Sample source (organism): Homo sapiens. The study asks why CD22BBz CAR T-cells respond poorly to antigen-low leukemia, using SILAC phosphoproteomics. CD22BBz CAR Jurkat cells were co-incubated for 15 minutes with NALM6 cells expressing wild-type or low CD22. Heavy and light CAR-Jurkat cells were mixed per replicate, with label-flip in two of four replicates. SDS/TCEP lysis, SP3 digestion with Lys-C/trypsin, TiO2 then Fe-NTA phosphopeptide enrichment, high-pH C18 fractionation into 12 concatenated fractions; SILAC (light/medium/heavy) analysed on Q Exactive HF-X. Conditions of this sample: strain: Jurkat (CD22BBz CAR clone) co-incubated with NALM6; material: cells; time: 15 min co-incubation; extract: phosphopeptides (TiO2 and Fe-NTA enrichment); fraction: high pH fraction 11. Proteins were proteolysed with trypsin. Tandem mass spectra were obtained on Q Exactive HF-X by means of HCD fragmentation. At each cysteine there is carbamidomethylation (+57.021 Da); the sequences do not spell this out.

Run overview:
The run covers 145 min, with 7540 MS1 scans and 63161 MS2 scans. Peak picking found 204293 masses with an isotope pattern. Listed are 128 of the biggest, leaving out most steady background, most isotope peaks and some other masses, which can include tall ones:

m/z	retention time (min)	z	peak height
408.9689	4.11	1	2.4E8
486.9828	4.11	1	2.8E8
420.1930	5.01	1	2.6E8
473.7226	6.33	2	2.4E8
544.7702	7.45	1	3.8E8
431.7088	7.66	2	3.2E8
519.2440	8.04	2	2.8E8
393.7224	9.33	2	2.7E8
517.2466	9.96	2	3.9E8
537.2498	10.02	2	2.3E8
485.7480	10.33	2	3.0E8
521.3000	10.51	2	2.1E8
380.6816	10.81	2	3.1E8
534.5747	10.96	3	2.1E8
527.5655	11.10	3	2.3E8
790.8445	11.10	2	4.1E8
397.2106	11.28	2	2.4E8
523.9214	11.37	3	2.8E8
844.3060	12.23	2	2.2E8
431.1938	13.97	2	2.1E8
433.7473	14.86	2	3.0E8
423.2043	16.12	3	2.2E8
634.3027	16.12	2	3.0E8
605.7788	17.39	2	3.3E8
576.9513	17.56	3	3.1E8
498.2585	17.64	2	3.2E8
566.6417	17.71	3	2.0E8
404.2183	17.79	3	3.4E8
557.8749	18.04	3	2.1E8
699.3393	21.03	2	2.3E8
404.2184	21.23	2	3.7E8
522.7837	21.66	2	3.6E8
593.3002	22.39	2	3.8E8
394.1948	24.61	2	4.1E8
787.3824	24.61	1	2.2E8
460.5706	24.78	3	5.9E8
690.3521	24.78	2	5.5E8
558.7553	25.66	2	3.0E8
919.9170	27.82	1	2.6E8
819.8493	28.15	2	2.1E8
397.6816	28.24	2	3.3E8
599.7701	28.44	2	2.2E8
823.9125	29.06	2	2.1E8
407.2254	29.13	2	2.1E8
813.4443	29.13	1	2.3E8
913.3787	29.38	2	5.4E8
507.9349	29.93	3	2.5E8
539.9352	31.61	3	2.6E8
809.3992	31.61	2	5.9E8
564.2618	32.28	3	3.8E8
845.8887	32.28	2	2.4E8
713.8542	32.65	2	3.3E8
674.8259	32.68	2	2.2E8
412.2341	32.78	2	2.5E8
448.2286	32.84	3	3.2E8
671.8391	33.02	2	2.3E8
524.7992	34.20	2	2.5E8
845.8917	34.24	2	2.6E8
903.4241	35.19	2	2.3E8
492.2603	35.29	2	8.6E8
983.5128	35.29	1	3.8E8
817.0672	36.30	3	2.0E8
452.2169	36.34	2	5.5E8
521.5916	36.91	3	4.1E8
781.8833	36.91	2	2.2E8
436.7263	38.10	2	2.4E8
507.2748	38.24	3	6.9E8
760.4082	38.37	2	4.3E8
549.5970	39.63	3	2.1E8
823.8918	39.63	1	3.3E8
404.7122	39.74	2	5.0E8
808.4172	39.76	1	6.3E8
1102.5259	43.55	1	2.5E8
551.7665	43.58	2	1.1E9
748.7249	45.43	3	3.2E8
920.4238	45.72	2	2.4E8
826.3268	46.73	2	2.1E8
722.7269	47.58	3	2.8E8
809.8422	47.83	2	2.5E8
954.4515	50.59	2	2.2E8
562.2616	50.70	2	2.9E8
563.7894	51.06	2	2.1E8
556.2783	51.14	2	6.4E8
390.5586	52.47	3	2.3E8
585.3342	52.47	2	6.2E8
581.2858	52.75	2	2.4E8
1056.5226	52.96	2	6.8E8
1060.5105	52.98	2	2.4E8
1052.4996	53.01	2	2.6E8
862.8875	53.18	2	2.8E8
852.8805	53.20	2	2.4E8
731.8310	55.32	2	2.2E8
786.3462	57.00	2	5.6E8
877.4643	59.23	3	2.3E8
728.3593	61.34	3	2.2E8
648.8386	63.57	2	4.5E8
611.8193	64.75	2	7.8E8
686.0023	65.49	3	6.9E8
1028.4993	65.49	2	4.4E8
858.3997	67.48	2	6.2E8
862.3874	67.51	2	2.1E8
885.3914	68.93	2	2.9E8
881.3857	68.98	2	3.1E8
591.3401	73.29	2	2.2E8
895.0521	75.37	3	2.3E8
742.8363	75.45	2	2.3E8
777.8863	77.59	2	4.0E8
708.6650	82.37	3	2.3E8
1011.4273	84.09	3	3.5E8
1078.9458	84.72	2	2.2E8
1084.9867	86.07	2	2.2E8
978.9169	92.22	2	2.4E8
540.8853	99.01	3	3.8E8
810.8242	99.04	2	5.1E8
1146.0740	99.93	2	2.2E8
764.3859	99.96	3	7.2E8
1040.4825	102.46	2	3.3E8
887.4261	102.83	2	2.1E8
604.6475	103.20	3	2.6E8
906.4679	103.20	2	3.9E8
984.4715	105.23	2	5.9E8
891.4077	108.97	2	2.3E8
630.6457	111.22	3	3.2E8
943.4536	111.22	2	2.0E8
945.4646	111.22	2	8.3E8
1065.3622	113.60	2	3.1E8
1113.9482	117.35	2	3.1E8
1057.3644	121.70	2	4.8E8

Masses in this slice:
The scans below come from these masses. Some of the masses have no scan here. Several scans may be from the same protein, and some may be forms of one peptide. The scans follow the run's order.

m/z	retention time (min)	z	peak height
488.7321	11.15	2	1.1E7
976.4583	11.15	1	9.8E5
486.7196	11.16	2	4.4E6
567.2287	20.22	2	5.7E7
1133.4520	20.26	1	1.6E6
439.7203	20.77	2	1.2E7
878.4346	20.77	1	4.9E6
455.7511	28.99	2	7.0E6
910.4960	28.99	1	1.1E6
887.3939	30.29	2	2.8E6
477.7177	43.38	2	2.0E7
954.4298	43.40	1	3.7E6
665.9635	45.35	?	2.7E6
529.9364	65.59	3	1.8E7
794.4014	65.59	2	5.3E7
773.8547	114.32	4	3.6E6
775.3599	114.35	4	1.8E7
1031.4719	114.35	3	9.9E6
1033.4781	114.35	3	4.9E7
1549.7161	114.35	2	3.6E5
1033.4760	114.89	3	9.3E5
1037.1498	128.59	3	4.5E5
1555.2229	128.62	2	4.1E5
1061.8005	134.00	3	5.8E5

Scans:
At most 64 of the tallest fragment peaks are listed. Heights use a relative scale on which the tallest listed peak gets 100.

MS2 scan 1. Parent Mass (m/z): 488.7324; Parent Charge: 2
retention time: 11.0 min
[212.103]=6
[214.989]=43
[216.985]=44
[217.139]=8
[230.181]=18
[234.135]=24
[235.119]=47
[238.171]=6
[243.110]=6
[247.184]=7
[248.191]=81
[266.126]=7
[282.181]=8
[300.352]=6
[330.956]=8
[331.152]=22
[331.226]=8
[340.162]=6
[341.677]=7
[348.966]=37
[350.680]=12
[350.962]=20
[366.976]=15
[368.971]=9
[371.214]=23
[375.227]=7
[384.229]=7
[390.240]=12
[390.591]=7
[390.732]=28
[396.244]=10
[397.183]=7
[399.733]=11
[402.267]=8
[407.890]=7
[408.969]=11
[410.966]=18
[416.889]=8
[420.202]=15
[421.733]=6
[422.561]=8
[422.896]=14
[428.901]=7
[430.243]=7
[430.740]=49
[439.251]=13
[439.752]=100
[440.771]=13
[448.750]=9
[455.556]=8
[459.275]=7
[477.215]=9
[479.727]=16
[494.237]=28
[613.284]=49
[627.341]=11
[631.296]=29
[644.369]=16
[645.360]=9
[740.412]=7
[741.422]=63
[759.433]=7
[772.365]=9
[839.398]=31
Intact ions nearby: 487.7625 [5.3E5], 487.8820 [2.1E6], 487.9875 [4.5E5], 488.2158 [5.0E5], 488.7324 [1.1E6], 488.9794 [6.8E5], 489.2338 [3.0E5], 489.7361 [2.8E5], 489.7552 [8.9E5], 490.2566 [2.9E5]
Ion assignments: {"248.191": "y2", "741.422": "y7-H3PO4", "235.119": "b2", "839.398": "y7", "631.296": "b6-H3PO4", "371.214": "y7-H3PO4(2+)", "331.152": "b3-H2O", "230.181": "y2-H2O", "644.369": "y6-H3PO4", "479.727": "prec-H2O(2+)", "420.202": "y7(2+)", "331.226": "y3-H3PO4", "402.267": "y4-H3PO4", "340.162": "PNQ internal"}
Assignment: HPNQAT[+79.9663]PK[+4.0251], 0.99
From: Enhancer of mRNA-decapping protein 3 (EDC3, Q96F86)

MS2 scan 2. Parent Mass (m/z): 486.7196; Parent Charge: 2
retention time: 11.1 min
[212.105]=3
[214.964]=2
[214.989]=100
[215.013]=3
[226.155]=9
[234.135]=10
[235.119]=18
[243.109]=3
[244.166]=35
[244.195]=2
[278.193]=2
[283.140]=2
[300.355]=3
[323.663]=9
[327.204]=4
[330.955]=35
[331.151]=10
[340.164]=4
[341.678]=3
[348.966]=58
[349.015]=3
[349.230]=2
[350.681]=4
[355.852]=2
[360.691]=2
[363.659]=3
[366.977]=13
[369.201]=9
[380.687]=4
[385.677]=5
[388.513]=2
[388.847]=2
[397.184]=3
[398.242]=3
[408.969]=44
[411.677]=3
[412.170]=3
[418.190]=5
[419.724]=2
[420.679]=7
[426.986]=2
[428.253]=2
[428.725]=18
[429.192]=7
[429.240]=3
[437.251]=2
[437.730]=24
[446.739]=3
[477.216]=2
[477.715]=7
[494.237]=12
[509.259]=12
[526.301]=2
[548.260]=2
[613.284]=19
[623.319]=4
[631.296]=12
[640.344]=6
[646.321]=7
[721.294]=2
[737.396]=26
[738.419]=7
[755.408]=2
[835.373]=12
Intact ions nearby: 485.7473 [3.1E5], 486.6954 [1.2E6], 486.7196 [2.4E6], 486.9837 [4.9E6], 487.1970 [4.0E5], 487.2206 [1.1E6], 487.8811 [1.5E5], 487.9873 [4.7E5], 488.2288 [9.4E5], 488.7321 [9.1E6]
Against scan 1, this peptide measures about 4.03 Da lighter. Recurring here: scan 1's b2. Moved by the same mass, divided by the ion's charge: scan 1's y2 to 244.166, y7 to 835.373, y7(2+) to 418.190.
Ion assignments: {"244.166": "y2", "737.396": "y7-H3PO4", "437.730": "prec-H3PO4(2+)", "235.119": "b2", "835.373": "y7", "631.296": "b6-H3PO4", "331.151": "b3-H2O", "369.201": "y7-H3PO4(2+)", "226.155": "y2-H2O", "477.715": "prec-H2O(2+)", "640.344": "y6-H3PO4", "418.190": "y7(2+)", "340.164": "PNQ internal", "327.204": "y3-H3PO4", "398.242": "y4-H3PO4", "548.260": "b5", "721.294": "y6-NH3", "526.301": "y5-H3PO4"}
Assignment: HPNQAT[+79.9663]PK, 0.99
From: Enhancer of mRNA-decapping protein 3 (EDC3, Q96F86)

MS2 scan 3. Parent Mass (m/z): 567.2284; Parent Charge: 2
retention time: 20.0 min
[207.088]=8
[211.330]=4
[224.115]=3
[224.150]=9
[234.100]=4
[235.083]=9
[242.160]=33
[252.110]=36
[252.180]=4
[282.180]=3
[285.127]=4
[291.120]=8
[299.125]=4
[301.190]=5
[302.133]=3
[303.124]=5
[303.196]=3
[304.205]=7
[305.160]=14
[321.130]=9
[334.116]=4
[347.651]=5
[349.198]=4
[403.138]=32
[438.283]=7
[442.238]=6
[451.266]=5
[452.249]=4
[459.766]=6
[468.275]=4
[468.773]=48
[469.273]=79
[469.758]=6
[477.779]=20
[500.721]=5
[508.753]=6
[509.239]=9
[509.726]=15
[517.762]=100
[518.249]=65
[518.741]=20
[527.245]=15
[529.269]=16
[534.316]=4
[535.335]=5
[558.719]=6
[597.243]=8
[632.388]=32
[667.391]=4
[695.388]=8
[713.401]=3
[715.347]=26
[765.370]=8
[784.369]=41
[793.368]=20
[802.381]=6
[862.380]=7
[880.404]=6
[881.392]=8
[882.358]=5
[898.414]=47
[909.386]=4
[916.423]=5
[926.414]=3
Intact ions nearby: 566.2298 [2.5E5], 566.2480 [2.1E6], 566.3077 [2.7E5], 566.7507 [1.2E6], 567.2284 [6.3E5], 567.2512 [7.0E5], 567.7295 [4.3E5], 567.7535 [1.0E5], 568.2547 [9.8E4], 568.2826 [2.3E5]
Ion assignments: {"898.414": "y8-H3PO4", "784.369": "y7-H3PO4", "252.110": "b2", "715.347": "y6", "529.269": "y5", "235.083": "b2-NH3", "321.130": "b3-H3PO4", "442.238": "y4", "558.719": "prec-NH3(2+)", "882.358": "y7", "234.100": "b2-H2O", "224.115": "a2"}
Assignment: HNS[+79.9663]WSSSSR[+6.0201], 0.99
From: Enhancer of mRNA-decapping protein 3 (EDC3, Q96F86)

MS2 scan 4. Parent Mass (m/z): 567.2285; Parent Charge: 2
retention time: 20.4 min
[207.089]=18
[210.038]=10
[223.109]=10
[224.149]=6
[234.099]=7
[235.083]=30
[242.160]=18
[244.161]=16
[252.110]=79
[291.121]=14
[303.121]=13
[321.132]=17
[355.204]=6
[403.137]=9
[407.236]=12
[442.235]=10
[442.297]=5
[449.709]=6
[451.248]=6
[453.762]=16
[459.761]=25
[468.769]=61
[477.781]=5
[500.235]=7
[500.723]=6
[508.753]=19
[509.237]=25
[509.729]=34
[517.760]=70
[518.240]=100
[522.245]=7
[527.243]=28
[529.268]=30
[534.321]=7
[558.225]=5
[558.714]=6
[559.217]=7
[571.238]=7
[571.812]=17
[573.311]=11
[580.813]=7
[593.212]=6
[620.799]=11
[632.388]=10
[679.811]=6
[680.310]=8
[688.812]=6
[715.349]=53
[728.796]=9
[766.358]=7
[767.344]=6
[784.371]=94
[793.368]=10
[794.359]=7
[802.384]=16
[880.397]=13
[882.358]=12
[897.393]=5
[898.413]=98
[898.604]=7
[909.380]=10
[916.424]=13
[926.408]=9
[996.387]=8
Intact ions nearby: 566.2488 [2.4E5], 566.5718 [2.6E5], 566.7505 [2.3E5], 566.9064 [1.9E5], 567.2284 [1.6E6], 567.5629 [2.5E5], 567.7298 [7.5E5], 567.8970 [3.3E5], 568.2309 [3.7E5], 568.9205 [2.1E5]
Same precursor as scan 3 and at about the same time. Recurring here: that scan's b2, y4, y5 and y6.
Ion assignments: {"518.240": "prec-H3PO4(2+)", "898.413": "y8-H3PO4", "784.371": "y7-H3PO4", "252.110": "b2", "715.349": "y6", "235.083": "b2-NH3", "529.268": "y5", "321.132": "b3-H3PO4", "442.235": "y4", "996.387": "y8", "234.099": "b2-H2O", "559.217": "prec-NH3(2+)+i", "558.714": "prec-NH3(2+)", "449.709": "y8-H3PO4(2+)", "355.204": "y3", "558.225": "prec-H2O(2+)"}
Assignment: HNS[+79.9663]WSSSSR[+6.0201], 0.99
From: Enhancer of mRNA-decapping protein 3 (EDC3, Q96F86)

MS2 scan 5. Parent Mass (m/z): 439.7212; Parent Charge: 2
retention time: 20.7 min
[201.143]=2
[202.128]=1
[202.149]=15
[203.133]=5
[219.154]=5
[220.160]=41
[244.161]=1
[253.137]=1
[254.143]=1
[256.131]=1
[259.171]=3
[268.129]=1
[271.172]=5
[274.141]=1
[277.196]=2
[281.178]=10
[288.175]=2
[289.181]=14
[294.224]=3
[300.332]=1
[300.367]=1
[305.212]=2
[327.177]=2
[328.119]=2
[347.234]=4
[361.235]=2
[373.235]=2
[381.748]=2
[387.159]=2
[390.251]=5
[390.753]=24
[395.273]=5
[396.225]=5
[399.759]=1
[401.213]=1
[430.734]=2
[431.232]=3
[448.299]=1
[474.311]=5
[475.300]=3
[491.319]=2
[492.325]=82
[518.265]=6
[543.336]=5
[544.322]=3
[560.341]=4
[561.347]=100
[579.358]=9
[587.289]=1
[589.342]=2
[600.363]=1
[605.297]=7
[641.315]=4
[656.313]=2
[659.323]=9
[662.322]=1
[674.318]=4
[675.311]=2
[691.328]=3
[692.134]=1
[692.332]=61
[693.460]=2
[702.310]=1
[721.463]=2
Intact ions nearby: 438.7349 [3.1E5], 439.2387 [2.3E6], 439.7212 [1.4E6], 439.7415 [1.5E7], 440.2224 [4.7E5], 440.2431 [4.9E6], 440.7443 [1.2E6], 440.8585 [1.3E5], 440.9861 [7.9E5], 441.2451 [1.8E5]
Ion assignments: {"692.332": "y6", "605.297": "y5", "518.265": "y4", "674.318": "y6-H2O", "431.232": "y3", "675.311": "y6-NH3", "327.177": "y2-NH3", "274.141": "b3", "256.131": "b3-H2O", "587.289": "y5-H2O"}
Assignment: SVSSSSYR[+6.0201], 0.99
From: Vimentin (VIM, P08670)

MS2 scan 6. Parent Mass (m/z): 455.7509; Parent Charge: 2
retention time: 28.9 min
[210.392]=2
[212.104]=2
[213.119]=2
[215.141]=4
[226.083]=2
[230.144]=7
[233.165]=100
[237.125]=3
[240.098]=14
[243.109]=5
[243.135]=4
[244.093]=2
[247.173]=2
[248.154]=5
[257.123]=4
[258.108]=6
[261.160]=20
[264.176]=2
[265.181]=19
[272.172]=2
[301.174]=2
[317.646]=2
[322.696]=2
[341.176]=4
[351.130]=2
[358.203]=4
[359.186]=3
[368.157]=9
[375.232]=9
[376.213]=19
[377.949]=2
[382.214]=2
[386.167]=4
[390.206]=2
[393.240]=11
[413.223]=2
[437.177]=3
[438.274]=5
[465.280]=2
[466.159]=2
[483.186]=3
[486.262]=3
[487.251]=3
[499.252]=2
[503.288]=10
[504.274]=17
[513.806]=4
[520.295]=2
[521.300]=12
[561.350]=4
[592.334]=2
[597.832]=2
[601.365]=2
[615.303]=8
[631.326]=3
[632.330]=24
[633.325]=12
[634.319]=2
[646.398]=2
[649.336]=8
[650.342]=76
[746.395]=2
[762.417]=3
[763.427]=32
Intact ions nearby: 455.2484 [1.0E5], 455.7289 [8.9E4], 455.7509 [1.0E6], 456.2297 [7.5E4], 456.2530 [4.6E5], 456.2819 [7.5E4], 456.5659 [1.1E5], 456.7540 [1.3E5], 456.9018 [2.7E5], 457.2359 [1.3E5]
Ion assignments: {"233.165": "a2", "650.342": "y5", "763.427": "y6", "632.330": "y5-H2O", "261.160": "b2", "265.181": "y2", "376.213": "y3-NH3", "504.274": "y4-NH3", "240.098": "EQ-H2O internal", "521.300": "y4", "393.240": "y3", "503.288": "y4-H2O", "375.232": "y3-H2O", "368.157": "EQQ-H2O internal", "258.108": "EQ internal", "248.154": "y2-NH3", "243.109": "QN internal", "215.141": "LE-CO internal", "257.123": "QQ internal", "243.135": "LE internal", "386.167": "EQQ internal", "390.206": "b3", "746.395": "y6-NH3", "382.214": "y6(2+)", "247.173": "y2-H2O", "499.252": "LEQQ internal"}
Assignment: FLEQQNK[+4.0251], 0.99
From: Vimentin (VIM, P08670) (or a close relative)

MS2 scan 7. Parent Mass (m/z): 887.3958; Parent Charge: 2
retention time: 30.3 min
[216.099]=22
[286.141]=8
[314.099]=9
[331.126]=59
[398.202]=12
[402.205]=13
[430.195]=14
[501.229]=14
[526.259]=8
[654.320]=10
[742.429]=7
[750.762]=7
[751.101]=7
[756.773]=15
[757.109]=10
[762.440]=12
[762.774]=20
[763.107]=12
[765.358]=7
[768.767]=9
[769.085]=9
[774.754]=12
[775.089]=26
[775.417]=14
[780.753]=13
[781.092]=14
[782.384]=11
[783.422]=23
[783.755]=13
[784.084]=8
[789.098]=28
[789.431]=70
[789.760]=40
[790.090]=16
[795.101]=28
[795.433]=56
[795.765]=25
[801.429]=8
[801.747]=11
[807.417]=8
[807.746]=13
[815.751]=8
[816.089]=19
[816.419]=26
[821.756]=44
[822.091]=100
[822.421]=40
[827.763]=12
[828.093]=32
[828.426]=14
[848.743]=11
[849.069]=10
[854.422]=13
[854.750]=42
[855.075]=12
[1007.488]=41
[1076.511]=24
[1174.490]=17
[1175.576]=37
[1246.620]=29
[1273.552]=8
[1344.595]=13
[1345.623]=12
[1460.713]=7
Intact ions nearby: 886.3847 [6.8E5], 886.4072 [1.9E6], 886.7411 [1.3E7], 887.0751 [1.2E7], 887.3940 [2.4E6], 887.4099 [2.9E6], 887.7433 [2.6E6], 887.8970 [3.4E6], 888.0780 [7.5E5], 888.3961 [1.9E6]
Ion assignments: {"331.126": "b3", "1007.488": "y8", "1175.576": "y10-H3PO4", "1246.620": "y11-H3PO4", "1076.511": "y9-H3PO4", "216.099": "b2", "1174.490": "y9", "501.229": "b5", "430.195": "b4", "1344.595": "y11", "398.202": "y3", "782.384": "y6", "654.320": "y5", "314.099": "b3-NH3", "526.259": "y4", "286.141": "DVA internal", "1273.552": "y10", "1460.713": "y13-H3PO4", "765.358": "y6-NH3"}
Assignment: SQDVAVS[+79.9663]PQQQQCSK[+4.0251], 0.99
From: Enhancer of mRNA-decapping protein 3 (EDC3, Q96F86)

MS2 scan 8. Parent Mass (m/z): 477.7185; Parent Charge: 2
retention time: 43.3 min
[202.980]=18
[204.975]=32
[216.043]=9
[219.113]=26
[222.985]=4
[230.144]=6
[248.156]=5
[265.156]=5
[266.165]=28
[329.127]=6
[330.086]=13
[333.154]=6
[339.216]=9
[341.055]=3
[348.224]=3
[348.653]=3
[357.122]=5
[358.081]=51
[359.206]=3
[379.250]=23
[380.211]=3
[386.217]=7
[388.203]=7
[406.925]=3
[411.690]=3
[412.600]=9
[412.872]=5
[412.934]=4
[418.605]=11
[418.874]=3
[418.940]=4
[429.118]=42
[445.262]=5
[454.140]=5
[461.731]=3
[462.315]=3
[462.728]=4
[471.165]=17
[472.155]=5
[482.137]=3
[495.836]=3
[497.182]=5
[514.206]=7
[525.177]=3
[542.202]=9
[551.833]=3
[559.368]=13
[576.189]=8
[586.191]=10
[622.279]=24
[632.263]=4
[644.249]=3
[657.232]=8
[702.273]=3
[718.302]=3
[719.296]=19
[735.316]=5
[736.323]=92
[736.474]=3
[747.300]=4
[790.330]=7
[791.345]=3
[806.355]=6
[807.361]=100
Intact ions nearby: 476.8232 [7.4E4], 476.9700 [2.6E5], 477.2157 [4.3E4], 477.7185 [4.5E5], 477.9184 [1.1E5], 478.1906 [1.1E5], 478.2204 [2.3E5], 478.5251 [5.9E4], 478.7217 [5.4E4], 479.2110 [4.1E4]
Ion assignments: {"807.361": "y6", "736.323": "y5", "358.081": "NY[+79.9663] internal", "429.118": "ANY[+79.9663] internal", "266.165": "y2", "219.113": "b2", "622.279": "y4", "379.250": "y3", "719.296": "y5-NH3", "471.165": "NY[+79.9663]I internal", "330.086": "NY[+79.9663]-CO internal", "586.191": "NY[+79.9663]ID internal", "216.043": "imm Y(ph)", "542.202": "ANY[+79.9663]I internal", "576.189": "b4", "790.330": "y6-NH3", "329.127": "Y[+79.9663]I-CO internal", "333.154": "b3", "357.122": "Y[+79.9663]I internal", "248.156": "y2-H2O"}
Assignment: FANY[+79.9663]IDK[+4.0251], 0.99
From: Vimentin (VIM, P08670)

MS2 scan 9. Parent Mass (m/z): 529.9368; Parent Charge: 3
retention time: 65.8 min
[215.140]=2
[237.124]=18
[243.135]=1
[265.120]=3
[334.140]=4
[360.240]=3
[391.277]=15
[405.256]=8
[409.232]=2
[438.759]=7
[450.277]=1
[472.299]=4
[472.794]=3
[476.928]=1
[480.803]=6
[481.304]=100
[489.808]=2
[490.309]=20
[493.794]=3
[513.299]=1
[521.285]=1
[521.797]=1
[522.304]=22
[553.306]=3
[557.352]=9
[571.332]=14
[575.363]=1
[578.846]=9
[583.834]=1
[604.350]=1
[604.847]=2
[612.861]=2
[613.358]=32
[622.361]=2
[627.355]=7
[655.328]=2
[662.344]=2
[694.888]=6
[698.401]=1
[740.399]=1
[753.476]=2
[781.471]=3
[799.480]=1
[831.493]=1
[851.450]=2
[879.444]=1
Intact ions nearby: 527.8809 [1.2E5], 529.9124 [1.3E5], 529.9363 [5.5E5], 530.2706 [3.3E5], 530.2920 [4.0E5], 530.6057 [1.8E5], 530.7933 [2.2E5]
Ion assignments: {"613.358": "y12-H3PO4(2+)", "522.304": "y10(2+)", "237.124": "a2", "578.846": "y11(2+)", "694.888": "y13-H3PO4(2+)", "334.140": "b3-H3PO4", "265.120": "b2", "553.306": "y5", "493.794": "y9(2+)", "662.344": "y12(2+)", "450.277": "y8(2+)", "513.299": "y10-H2O(2+)", "698.401": "y6-NH3"}
Assignment: TYS[+79.9663]LGSALR[+6.0201]PSTSR[+6.0201], 0.99
From: Vimentin (VIM, P08670)

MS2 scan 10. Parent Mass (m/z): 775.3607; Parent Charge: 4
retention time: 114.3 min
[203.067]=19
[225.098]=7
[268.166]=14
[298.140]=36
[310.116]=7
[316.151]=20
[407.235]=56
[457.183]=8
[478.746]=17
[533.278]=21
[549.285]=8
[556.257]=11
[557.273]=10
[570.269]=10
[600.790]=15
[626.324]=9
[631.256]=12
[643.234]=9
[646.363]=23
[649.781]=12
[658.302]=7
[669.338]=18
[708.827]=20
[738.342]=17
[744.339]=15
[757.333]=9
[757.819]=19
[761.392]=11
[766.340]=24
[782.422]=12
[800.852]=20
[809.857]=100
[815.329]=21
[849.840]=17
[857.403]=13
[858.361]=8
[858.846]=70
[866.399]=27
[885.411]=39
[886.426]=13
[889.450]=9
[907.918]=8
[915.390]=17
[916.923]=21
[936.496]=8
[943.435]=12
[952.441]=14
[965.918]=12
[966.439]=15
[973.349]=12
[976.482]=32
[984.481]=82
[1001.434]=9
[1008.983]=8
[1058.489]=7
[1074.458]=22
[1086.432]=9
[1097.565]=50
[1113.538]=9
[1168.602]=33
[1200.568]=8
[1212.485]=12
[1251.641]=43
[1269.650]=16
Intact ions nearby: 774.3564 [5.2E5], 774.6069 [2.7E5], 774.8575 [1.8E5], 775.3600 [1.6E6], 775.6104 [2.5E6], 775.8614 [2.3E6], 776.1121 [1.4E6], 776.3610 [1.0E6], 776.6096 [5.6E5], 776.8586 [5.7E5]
Ion assignments: {"809.857": "y15-H3PO4(2+)", "984.481": "b9", "858.846": "y15(2+)", "407.235": "y3", "1097.565": "b10", "1251.641": "b12-H2O", "885.411": "b8", "298.140": "b3-H2O", "1168.602": "b11", "976.482": "y9-H3PO4", "866.399": "y16-H3PO4(2+)", "766.340": "y14-H3PO4(2+)", "646.363": "y6-H3PO4", "1074.458": "y9", "815.329": "y14(2+)", "916.923": "y17-H3PO4(2+)", "533.278": "y5-H3PO4", "316.151": "b3", "708.827": "y13-H3PO4(2+)", "203.067": "b2", "757.819": "y13(2+)", "915.390": "y16(2+)", "849.840": "y15-H2O(2+)", "738.342": "b7", "1269.650": "b12", "744.339": "y6", "600.790": "y11-H3PO4(2+)", "952.441": "y18-H3PO4(2+)", "631.256": "y5", "649.781": "y11(2+)", "965.918": "y17(2+)", "761.392": "y7-H3PO4", "557.273": "y10-H3PO4(2+)", "889.450": "y8-H3PO4", "626.324": "b12-H2O(2+)", "1113.538": "y10-H3PO4", "1001.434": "y18(2+)", "457.183": "DGHF internal", "549.285": "b10(2+)", "1200.568": "y11-H3PO4", "1008.983": "y19-H3PO4(2+)", "310.116": "DGH internal", "225.098": "SH internal", "658.302": "y12-H3PO4(2+)"}
Assignment: DSLLDGHFVLATLSDTDSHSQDLGS[+79.9663]PER[+6.0201], 0.99
From: Cell cycle checkpoint control protein RAD9A (RAD9A, Q99638)

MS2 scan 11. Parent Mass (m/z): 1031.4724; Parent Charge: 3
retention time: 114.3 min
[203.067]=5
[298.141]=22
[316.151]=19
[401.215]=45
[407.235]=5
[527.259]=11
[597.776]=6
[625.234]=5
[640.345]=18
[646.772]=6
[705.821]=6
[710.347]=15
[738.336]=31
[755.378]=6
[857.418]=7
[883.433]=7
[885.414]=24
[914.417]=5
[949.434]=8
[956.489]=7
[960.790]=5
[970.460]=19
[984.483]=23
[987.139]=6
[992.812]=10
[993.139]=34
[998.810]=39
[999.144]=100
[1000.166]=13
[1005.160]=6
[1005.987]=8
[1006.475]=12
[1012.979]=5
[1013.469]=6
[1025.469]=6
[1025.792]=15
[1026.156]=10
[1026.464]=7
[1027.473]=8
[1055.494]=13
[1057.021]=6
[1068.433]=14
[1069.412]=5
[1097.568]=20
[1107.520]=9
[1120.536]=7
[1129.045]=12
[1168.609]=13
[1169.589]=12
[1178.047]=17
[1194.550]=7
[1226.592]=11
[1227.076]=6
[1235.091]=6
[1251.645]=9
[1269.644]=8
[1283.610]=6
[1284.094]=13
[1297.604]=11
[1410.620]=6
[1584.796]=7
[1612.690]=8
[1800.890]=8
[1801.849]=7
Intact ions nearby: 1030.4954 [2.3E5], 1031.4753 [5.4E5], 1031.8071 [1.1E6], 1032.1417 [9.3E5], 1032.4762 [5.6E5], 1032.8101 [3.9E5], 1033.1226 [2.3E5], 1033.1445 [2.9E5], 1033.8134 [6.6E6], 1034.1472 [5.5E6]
Against scan 10, the neutral mass is about 6.02 Da lighter. The peaks in common include that scan's b2, b3, b7, b8, b9, b10, b11 and b12. Moved by the same mass, divided by the ion's charge: scan 10's y3 to 401.215, y5 to 625.234, y9 to 1068.433, y11(2+) to 646.772.
Ion assignments: {"999.144": "prec-H3PO4(3+)+i", "401.215": "y3", "998.810": "prec-H3PO4(3+)", "738.336": "b7", "885.414": "b8", "984.483": "b9", "298.141": "b3-H2O", "1097.568": "b10", "970.460": "y9-H3PO4", "316.151": "b3", "640.345": "y6-H3PO4", "1178.047": "b22(2+)", "710.347": "a7", "1025.792": "prec-NH3(3+)", "1068.433": "y9", "1055.494": "y20-H3PO4(2+)", "1168.609": "b11", "1129.045": "y21-H3PO4(2+)", "527.259": "y5-H3PO4", "1297.604": "b25-H3PO4(2+)", "1107.520": "y10-H3PO4", "1251.645": "b12-H2O", "949.434": "y18-H3PO4(2+)", "1005.987": "y19-H3PO4(2+)", "1612.690": "y15-H3PO4", "1269.644": "b12", "1800.890": "b17", "857.418": "a8", "883.433": "y8-H3PO4", "1194.550": "y11-H3PO4", "1120.536": "b21(2+)", "956.489": "a9", "1584.796": "b15", "1025.469": "prec-H2O(3+)", "597.776": "y11-H3PO4(2+)", "1410.620": "y13-H3PO4", "755.378": "y7-H3PO4", "1283.610": "y24-H3PO4(2+)", "705.821": "y13-H3PO4(2+)", "646.772": "y11(2+)", "1012.979": "b19(2+)", "625.234": "y5", "203.067": "b2"}
Assignment: DSLLDGHFVLATLSDTDSHSQDLGS[+79.9663]PER, 0.99
From: Cell cycle checkpoint control protein RAD9A (RAD9A, Q99638)

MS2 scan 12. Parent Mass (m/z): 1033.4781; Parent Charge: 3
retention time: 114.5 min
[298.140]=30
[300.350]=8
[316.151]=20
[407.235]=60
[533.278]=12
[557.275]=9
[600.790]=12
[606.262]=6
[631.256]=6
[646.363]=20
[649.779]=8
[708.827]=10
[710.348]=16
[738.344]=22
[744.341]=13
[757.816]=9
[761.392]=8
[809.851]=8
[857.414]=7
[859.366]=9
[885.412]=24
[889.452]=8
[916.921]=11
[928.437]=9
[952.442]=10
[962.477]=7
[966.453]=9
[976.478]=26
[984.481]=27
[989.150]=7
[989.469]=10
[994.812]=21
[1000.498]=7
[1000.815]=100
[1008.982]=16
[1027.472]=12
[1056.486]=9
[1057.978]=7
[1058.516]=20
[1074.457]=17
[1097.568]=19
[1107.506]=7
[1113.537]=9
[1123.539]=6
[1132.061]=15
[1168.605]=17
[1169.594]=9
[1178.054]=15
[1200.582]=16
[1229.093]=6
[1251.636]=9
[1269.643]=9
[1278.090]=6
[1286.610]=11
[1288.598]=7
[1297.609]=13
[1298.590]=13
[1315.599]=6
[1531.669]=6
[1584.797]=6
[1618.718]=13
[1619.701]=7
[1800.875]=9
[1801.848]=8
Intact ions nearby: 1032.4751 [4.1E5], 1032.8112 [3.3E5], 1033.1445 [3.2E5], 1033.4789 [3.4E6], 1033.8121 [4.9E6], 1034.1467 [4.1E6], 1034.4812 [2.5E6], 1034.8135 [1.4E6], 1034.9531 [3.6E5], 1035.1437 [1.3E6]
The same neutral mass as scan 10, at another charge and at about the same time. The peaks in common include scan 10's b11, b12, y3, y5, y6, y9, y11(2+) and y13(2+).
Ion assignments: {"1000.815": "prec-H3PO4(3+)", "407.235": "y3", "298.140": "b3-H2O", "984.481": "b9", "976.478": "y9-H3PO4", "885.412": "b8", "738.344": "b7", "646.363": "y6-H3PO4", "316.151": "b3", "1058.516": "y20-H3PO4(2+)", "1097.568": "b10", "1074.457": "y9", "1168.605": "b11", "710.348": "a7", "1008.982": "y19-H3PO4(2+)", "1200.582": "y11-H3PO4", "1178.054": "b22(2+)", "1132.061": "y21-H3PO4(2+)", "744.341": "y6", "1297.609": "b25-H3PO4(2+)", "1618.718": "y15-H3PO4", "600.790": "y11-H3PO4(2+)", "533.278": "y5-H3PO4", "1027.472": "prec-H2O(3+)", "916.921": "y17-H3PO4(2+)", "1286.610": "y24-H3PO4(2+)", "952.442": "y18-H3PO4(2+)", "708.827": "y13-H3PO4(2+)", "557.275": "y10-H3PO4(2+)", "1251.636": "b12-H2O", "1269.643": "b12", "859.366": "y7", "757.816": "y13(2+)", "1800.875": "b17", "1113.537": "y10-H3PO4", "649.779": "y11(2+)", "761.392": "y7-H3PO4", "889.452": "y8-H3PO4", "809.851": "y15-H3PO4(2+)", "857.414": "a8", "1057.978": "y19(2+)", "1107.506": "y20(2+)", "1315.599": "y12-H3PO4", "1229.093": "y23-H3PO4(2+)", "1531.669": "y14-H3PO4", "1278.090": "y23(2+)", "631.256": "y5", "1584.797": "b15", "606.262": "y10(2+)"}
Assignment: DSLLDGHFVLATLSDTDSHSQDLGS[+79.9663]PER[+6.0201], 0.99
From: Cell cycle checkpoint control protein RAD9A (RAD9A, Q99638)

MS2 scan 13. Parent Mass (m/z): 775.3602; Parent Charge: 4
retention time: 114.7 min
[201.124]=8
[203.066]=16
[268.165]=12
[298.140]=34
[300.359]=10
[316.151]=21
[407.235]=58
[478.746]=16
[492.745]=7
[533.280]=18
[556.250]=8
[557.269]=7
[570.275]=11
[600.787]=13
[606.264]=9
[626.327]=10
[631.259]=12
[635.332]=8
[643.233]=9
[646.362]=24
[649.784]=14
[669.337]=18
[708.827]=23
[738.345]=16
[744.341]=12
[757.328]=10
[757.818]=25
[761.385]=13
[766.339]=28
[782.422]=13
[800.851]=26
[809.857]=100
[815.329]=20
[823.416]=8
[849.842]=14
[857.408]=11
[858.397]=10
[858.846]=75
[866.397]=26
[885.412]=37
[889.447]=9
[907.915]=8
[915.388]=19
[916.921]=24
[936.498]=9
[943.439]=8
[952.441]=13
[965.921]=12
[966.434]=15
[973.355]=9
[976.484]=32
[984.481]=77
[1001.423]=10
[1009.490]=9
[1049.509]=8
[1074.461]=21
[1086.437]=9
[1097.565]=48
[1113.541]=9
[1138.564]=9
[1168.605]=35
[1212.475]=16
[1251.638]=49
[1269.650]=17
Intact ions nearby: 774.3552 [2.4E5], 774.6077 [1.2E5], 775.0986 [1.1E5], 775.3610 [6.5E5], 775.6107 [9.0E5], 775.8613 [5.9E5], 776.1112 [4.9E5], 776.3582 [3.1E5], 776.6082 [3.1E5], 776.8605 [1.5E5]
Same neutral mass as scan 12, at another charge and at about the same time. The peaks in common include that scan's b12, y3, y5, y6, y9, y10(2+), y11(2+) and y13(2+).
Ion assignments: {"809.857": "y15-H3PO4(2+)", "984.481": "b9", "858.846": "y15(2+)", "407.235": "y3", "1251.638": "b12-H2O", "1097.565": "b10", "885.412": "b8", "1168.605": "b11", "298.140": "b3-H2O", "976.484": "y9-H3PO4", "766.339": "y14-H3PO4(2+)", "866.397": "y16-H3PO4(2+)", "757.818": "y13(2+)", "916.921": "y17-H3PO4(2+)", "646.362": "y6-H3PO4", "708.827": "y13-H3PO4(2+)", "1074.461": "y9", "316.151": "b3", "815.329": "y14(2+)", "915.388": "y16(2+)", "533.280": "y5-H3PO4", "1269.650": "b12", "203.066": "b2", "738.345": "b7", "849.842": "y15-H2O(2+)", "649.784": "y11(2+)", "600.787": "y11-H3PO4(2+)", "761.385": "y7-H3PO4", "952.441": "y18-H3PO4(2+)", "744.341": "y6", "631.259": "y5", "965.921": "y17(2+)", "626.327": "b12-H2O(2+)", "1001.423": "y18(2+)", "606.264": "y10(2+)", "1113.541": "y10-H3PO4", "889.447": "y8-H3PO4", "201.124": "SL internal", "635.332": "b12(2+)", "557.269": "y10-H3PO4(2+)", "492.745": "b9(2+)"}
Assignment: DSLLDGHFVLATLSDTDSHSQDLGS[+79.9663]PER[+6.0201], 0.99
From: Cell cycle checkpoint control protein RAD9A (RAD9A, Q99638)

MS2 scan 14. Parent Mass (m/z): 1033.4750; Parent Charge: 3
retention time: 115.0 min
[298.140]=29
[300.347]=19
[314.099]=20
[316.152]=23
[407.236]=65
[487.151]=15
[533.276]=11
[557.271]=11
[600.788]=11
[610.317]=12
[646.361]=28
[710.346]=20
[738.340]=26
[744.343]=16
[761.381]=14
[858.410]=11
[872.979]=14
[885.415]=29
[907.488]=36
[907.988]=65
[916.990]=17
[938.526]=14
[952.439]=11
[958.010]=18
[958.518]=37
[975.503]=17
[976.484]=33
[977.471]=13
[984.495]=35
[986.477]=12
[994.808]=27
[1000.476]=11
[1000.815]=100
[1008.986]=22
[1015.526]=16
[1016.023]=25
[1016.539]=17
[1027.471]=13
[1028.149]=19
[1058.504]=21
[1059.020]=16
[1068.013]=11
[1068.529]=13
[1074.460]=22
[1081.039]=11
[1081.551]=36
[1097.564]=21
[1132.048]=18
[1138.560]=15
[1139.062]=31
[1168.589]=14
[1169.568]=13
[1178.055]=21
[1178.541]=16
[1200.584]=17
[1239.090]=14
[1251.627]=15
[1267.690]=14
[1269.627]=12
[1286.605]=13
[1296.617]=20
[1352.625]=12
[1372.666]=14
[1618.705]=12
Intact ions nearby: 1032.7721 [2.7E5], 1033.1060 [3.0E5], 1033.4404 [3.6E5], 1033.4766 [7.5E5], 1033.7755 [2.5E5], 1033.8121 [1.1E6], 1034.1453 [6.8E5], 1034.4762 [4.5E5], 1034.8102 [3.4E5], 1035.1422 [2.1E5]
The same neutral mass as scan 13, in a different charge state and at about the same time. Recurring here: scan 13's b8, b9, b10, b11, b12, y3, y6 and y9.
Ion assignments: {"1000.815": "prec-H3PO4(3+)", "407.236": "y3", "984.495": "b9", "976.484": "y9-H3PO4", "885.415": "b8", "298.140": "b3-H2O", "646.361": "y6-H3PO4", "738.340": "b7", "316.152": "b3", "1074.460": "y9", "1008.986": "y19-H3PO4(2+)", "1178.055": "b22(2+)", "1058.504": "y20-H3PO4(2+)", "1097.564": "b10", "710.346": "a7", "1132.048": "y21-H3PO4(2+)", "1200.584": "y11-H3PO4", "744.343": "y6", "1251.627": "b12-H2O", "1168.589": "b11", "761.381": "y7-H3PO4", "1027.471": "prec-H2O(3+)", "1286.605": "y24-H3PO4(2+)", "1618.705": "y15-H3PO4", "1269.627": "b12", "557.271": "y10-H3PO4(2+)", "533.276": "y5-H3PO4", "952.439": "y18-H3PO4(2+)", "600.788": "y11-H3PO4(2+)"}
Assignment: DSLLDGHFVLATLSDTDSHSQDLGS[+79.9663]PER[+6.0201], 0.99
From: Cell cycle checkpoint control protein RAD9A (RAD9A, Q99638)

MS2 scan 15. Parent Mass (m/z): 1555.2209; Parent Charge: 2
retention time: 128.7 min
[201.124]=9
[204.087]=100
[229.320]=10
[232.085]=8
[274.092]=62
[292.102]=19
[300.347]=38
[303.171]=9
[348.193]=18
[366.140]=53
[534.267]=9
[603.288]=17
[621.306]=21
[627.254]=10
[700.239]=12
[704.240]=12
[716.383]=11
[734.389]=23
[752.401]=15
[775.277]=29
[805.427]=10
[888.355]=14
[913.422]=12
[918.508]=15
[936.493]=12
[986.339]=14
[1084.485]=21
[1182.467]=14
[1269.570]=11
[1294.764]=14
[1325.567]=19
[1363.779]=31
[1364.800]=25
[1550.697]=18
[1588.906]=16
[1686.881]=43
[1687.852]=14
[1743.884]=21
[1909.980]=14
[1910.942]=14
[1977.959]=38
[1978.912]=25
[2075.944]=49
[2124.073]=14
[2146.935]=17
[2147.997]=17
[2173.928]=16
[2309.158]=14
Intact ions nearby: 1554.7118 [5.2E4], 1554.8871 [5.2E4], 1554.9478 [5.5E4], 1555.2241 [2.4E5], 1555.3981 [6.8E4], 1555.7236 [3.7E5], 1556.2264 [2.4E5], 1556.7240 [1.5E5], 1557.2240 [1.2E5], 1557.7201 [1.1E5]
Ion assignments: {"2075.944": "y20-H3PO4", "1686.881": "b15", "1363.779": "b13-H3PO4", "775.277": "y8-H3PO4", "1978.912": "y19-H3PO4", "734.389": "b7-H2O", "1084.485": "y11-H3PO4", "621.306": "b6-H2O", "1743.884": "b16", "1550.697": "y16-H3PO4", "348.193": "b3", "1588.906": "b15-H3PO4", "2173.928": "y20", "918.508": "b9-H2O", "752.401": "b7", "1909.980": "b18-H2O", "1294.764": "b12", "1182.467": "y11", "888.355": "y9-H3PO4", "986.339": "y9", "1910.942": "b18-NH3", "704.240": "y7-H3PO4", "534.267": "b5-H2O", "201.124": "b2"}
Assignment: SLFFGSILAPVR[+6.0201]S[+79.9663]PQGPSPVLAEDS[+79.9663]EGEG, 0.95
From: Cell cycle checkpoint control protein RAD9A (RAD9A, Q99638)

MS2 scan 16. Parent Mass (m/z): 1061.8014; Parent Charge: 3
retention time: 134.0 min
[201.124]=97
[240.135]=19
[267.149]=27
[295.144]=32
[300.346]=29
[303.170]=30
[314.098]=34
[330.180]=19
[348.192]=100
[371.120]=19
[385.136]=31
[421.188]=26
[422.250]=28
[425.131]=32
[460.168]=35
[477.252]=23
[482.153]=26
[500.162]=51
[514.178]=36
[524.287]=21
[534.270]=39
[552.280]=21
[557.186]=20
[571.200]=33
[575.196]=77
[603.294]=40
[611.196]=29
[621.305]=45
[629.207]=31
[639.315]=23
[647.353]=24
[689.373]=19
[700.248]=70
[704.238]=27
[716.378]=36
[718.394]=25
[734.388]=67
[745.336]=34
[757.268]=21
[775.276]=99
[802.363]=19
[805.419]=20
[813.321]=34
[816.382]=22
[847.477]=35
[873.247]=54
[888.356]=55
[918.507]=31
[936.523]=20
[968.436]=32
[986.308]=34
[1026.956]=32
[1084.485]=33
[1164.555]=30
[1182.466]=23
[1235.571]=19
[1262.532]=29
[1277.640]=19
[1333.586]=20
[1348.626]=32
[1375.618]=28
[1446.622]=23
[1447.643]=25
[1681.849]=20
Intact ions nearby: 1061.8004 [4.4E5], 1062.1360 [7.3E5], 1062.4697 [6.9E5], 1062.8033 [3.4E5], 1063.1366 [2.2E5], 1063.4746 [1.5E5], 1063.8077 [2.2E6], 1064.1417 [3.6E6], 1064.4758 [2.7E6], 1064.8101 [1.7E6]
Against scan 15, the neutral mass is about 73.96 Da heavier. The peaks in common include that scan's b2, b3 and y11.
Ion assignments: {"348.192": "b3", "775.276": "y8-H3PO4", "201.124": "b2", "575.196": "y6-H3PO4", "734.388": "b7-H2O", "888.356": "y9-H3PO4", "873.247": "y8", "621.305": "b6-H2O", "534.270": "b5-H2O", "460.168": "y5-H3PO4", "847.477": "b8-H2O", "745.336": "PVRS[+79.9663]PQ internal", "1084.485": "y11-H3PO4", "295.144": "FF internal", "918.507": "b9-H2O", "267.149": "FF-CO internal", "704.238": "y7-H3PO4", "639.315": "b6", "1182.466": "y11", "477.252": "b4-H2O", "524.287": "a5", "552.280": "b5", "936.523": "b9", "330.180": "b3-H2O"}
Assignment: SLFFGSILAPVRS[+79.9663]PQGPS[+79.9663]PVLAEDS[+79.9663]EGEG, 0.80 / anything else, 0.20
From: Cell cycle checkpoint control protein RAD9A (RAD9A, Q99638), if the peptide is right

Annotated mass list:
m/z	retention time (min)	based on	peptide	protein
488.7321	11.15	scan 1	HPNQAT[+79.9663]PK[+4.0251]	EDC3
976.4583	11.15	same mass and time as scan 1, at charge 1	HPNQAT[+79.9663]PK[+4.0251]	EDC3
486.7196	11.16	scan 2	HPNQAT[+79.9663]PK	EDC3
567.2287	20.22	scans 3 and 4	HNS[+79.9663]WSSSSR[+6.0201]	EDC3
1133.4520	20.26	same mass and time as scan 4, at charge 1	HNS[+79.9663]WSSSSR[+6.0201]	EDC3
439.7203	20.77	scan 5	SVSSSSYR[+6.0201]	VIM
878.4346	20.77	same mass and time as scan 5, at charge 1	SVSSSSYR[+6.0201]	VIM
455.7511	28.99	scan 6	FLEQQNK[+4.0251]	VIM (or a close relative)
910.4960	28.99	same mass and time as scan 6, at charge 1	FLEQQNK[+4.0251]	VIM (or a close relative)
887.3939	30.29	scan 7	SQDVAVS[+79.9663]PQQQQCSK[+4.0251]	EDC3
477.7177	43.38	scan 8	FANY[+79.9663]IDK[+4.0251]	VIM
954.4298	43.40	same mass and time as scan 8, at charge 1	FANY[+79.9663]IDK[+4.0251]	VIM
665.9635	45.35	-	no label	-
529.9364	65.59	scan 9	TYS[+79.9663]LGSALR[+6.0201]PSTSR[+6.0201]	VIM
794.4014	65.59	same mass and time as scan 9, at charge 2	TYS[+79.9663]LGSALR[+6.0201]PSTSR[+6.0201]	VIM
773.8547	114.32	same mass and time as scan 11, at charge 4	DSLLDGHFVLATLSDTDSHSQDLGS[+79.9663]PER	RAD9A
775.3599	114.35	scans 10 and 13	DSLLDGHFVLATLSDTDSHSQDLGS[+79.9663]PER[+6.0201]	RAD9A
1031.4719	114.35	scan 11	DSLLDGHFVLATLSDTDSHSQDLGS[+79.9663]PER	RAD9A
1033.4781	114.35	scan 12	DSLLDGHFVLATLSDTDSHSQDLGS[+79.9663]PER[+6.0201]	RAD9A
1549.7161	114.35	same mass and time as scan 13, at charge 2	DSLLDGHFVLATLSDTDSHSQDLGS[+79.9663]PER[+6.0201]	RAD9A
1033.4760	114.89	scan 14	DSLLDGHFVLATLSDTDSHSQDLGS[+79.9663]PER[+6.0201]	RAD9A
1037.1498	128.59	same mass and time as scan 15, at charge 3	SLFFGSILAPVR[+6.0201]S[+79.9663]PQGPSPVLAEDS[+79.9663]EGEG	RAD9A
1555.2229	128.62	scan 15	SLFFGSILAPVR[+6.0201]S[+79.9663]PQGPSPVLAEDS[+79.9663]EGEG	RAD9A
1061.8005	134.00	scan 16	SLFFGSILAPVRS[+79.9663]PQGPS[+79.9663]PVLAEDS[+79.9663]EGEG (uncertain)	RAD9A, if the peptide is right

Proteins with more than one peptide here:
- Scans 1, 2, 3, 4 and 7: 3 peptides of Enhancer of mRNA-decapping protein 3 (EDC3, Q96F86). These scans cover residues 125-139 and 159-175 of its 508 residues.
- Scans 5, 6, 8 and 9: 4 peptides of Vimentin (VIM, P08670). These scans cover residues 5-12, 37-50, 114-120 and 123-129 of its 466 residues. 1 of the peptides could also come from a close relative.
- Scans 10, 11, 12, 13, 14 and 15: 2 peptides of Cell cycle checkpoint control protein RAD9A (RAD9A, Q99638). These scans cover residues 253-280 and 363-391 of its 391 residues. Scan 16 may belong here too.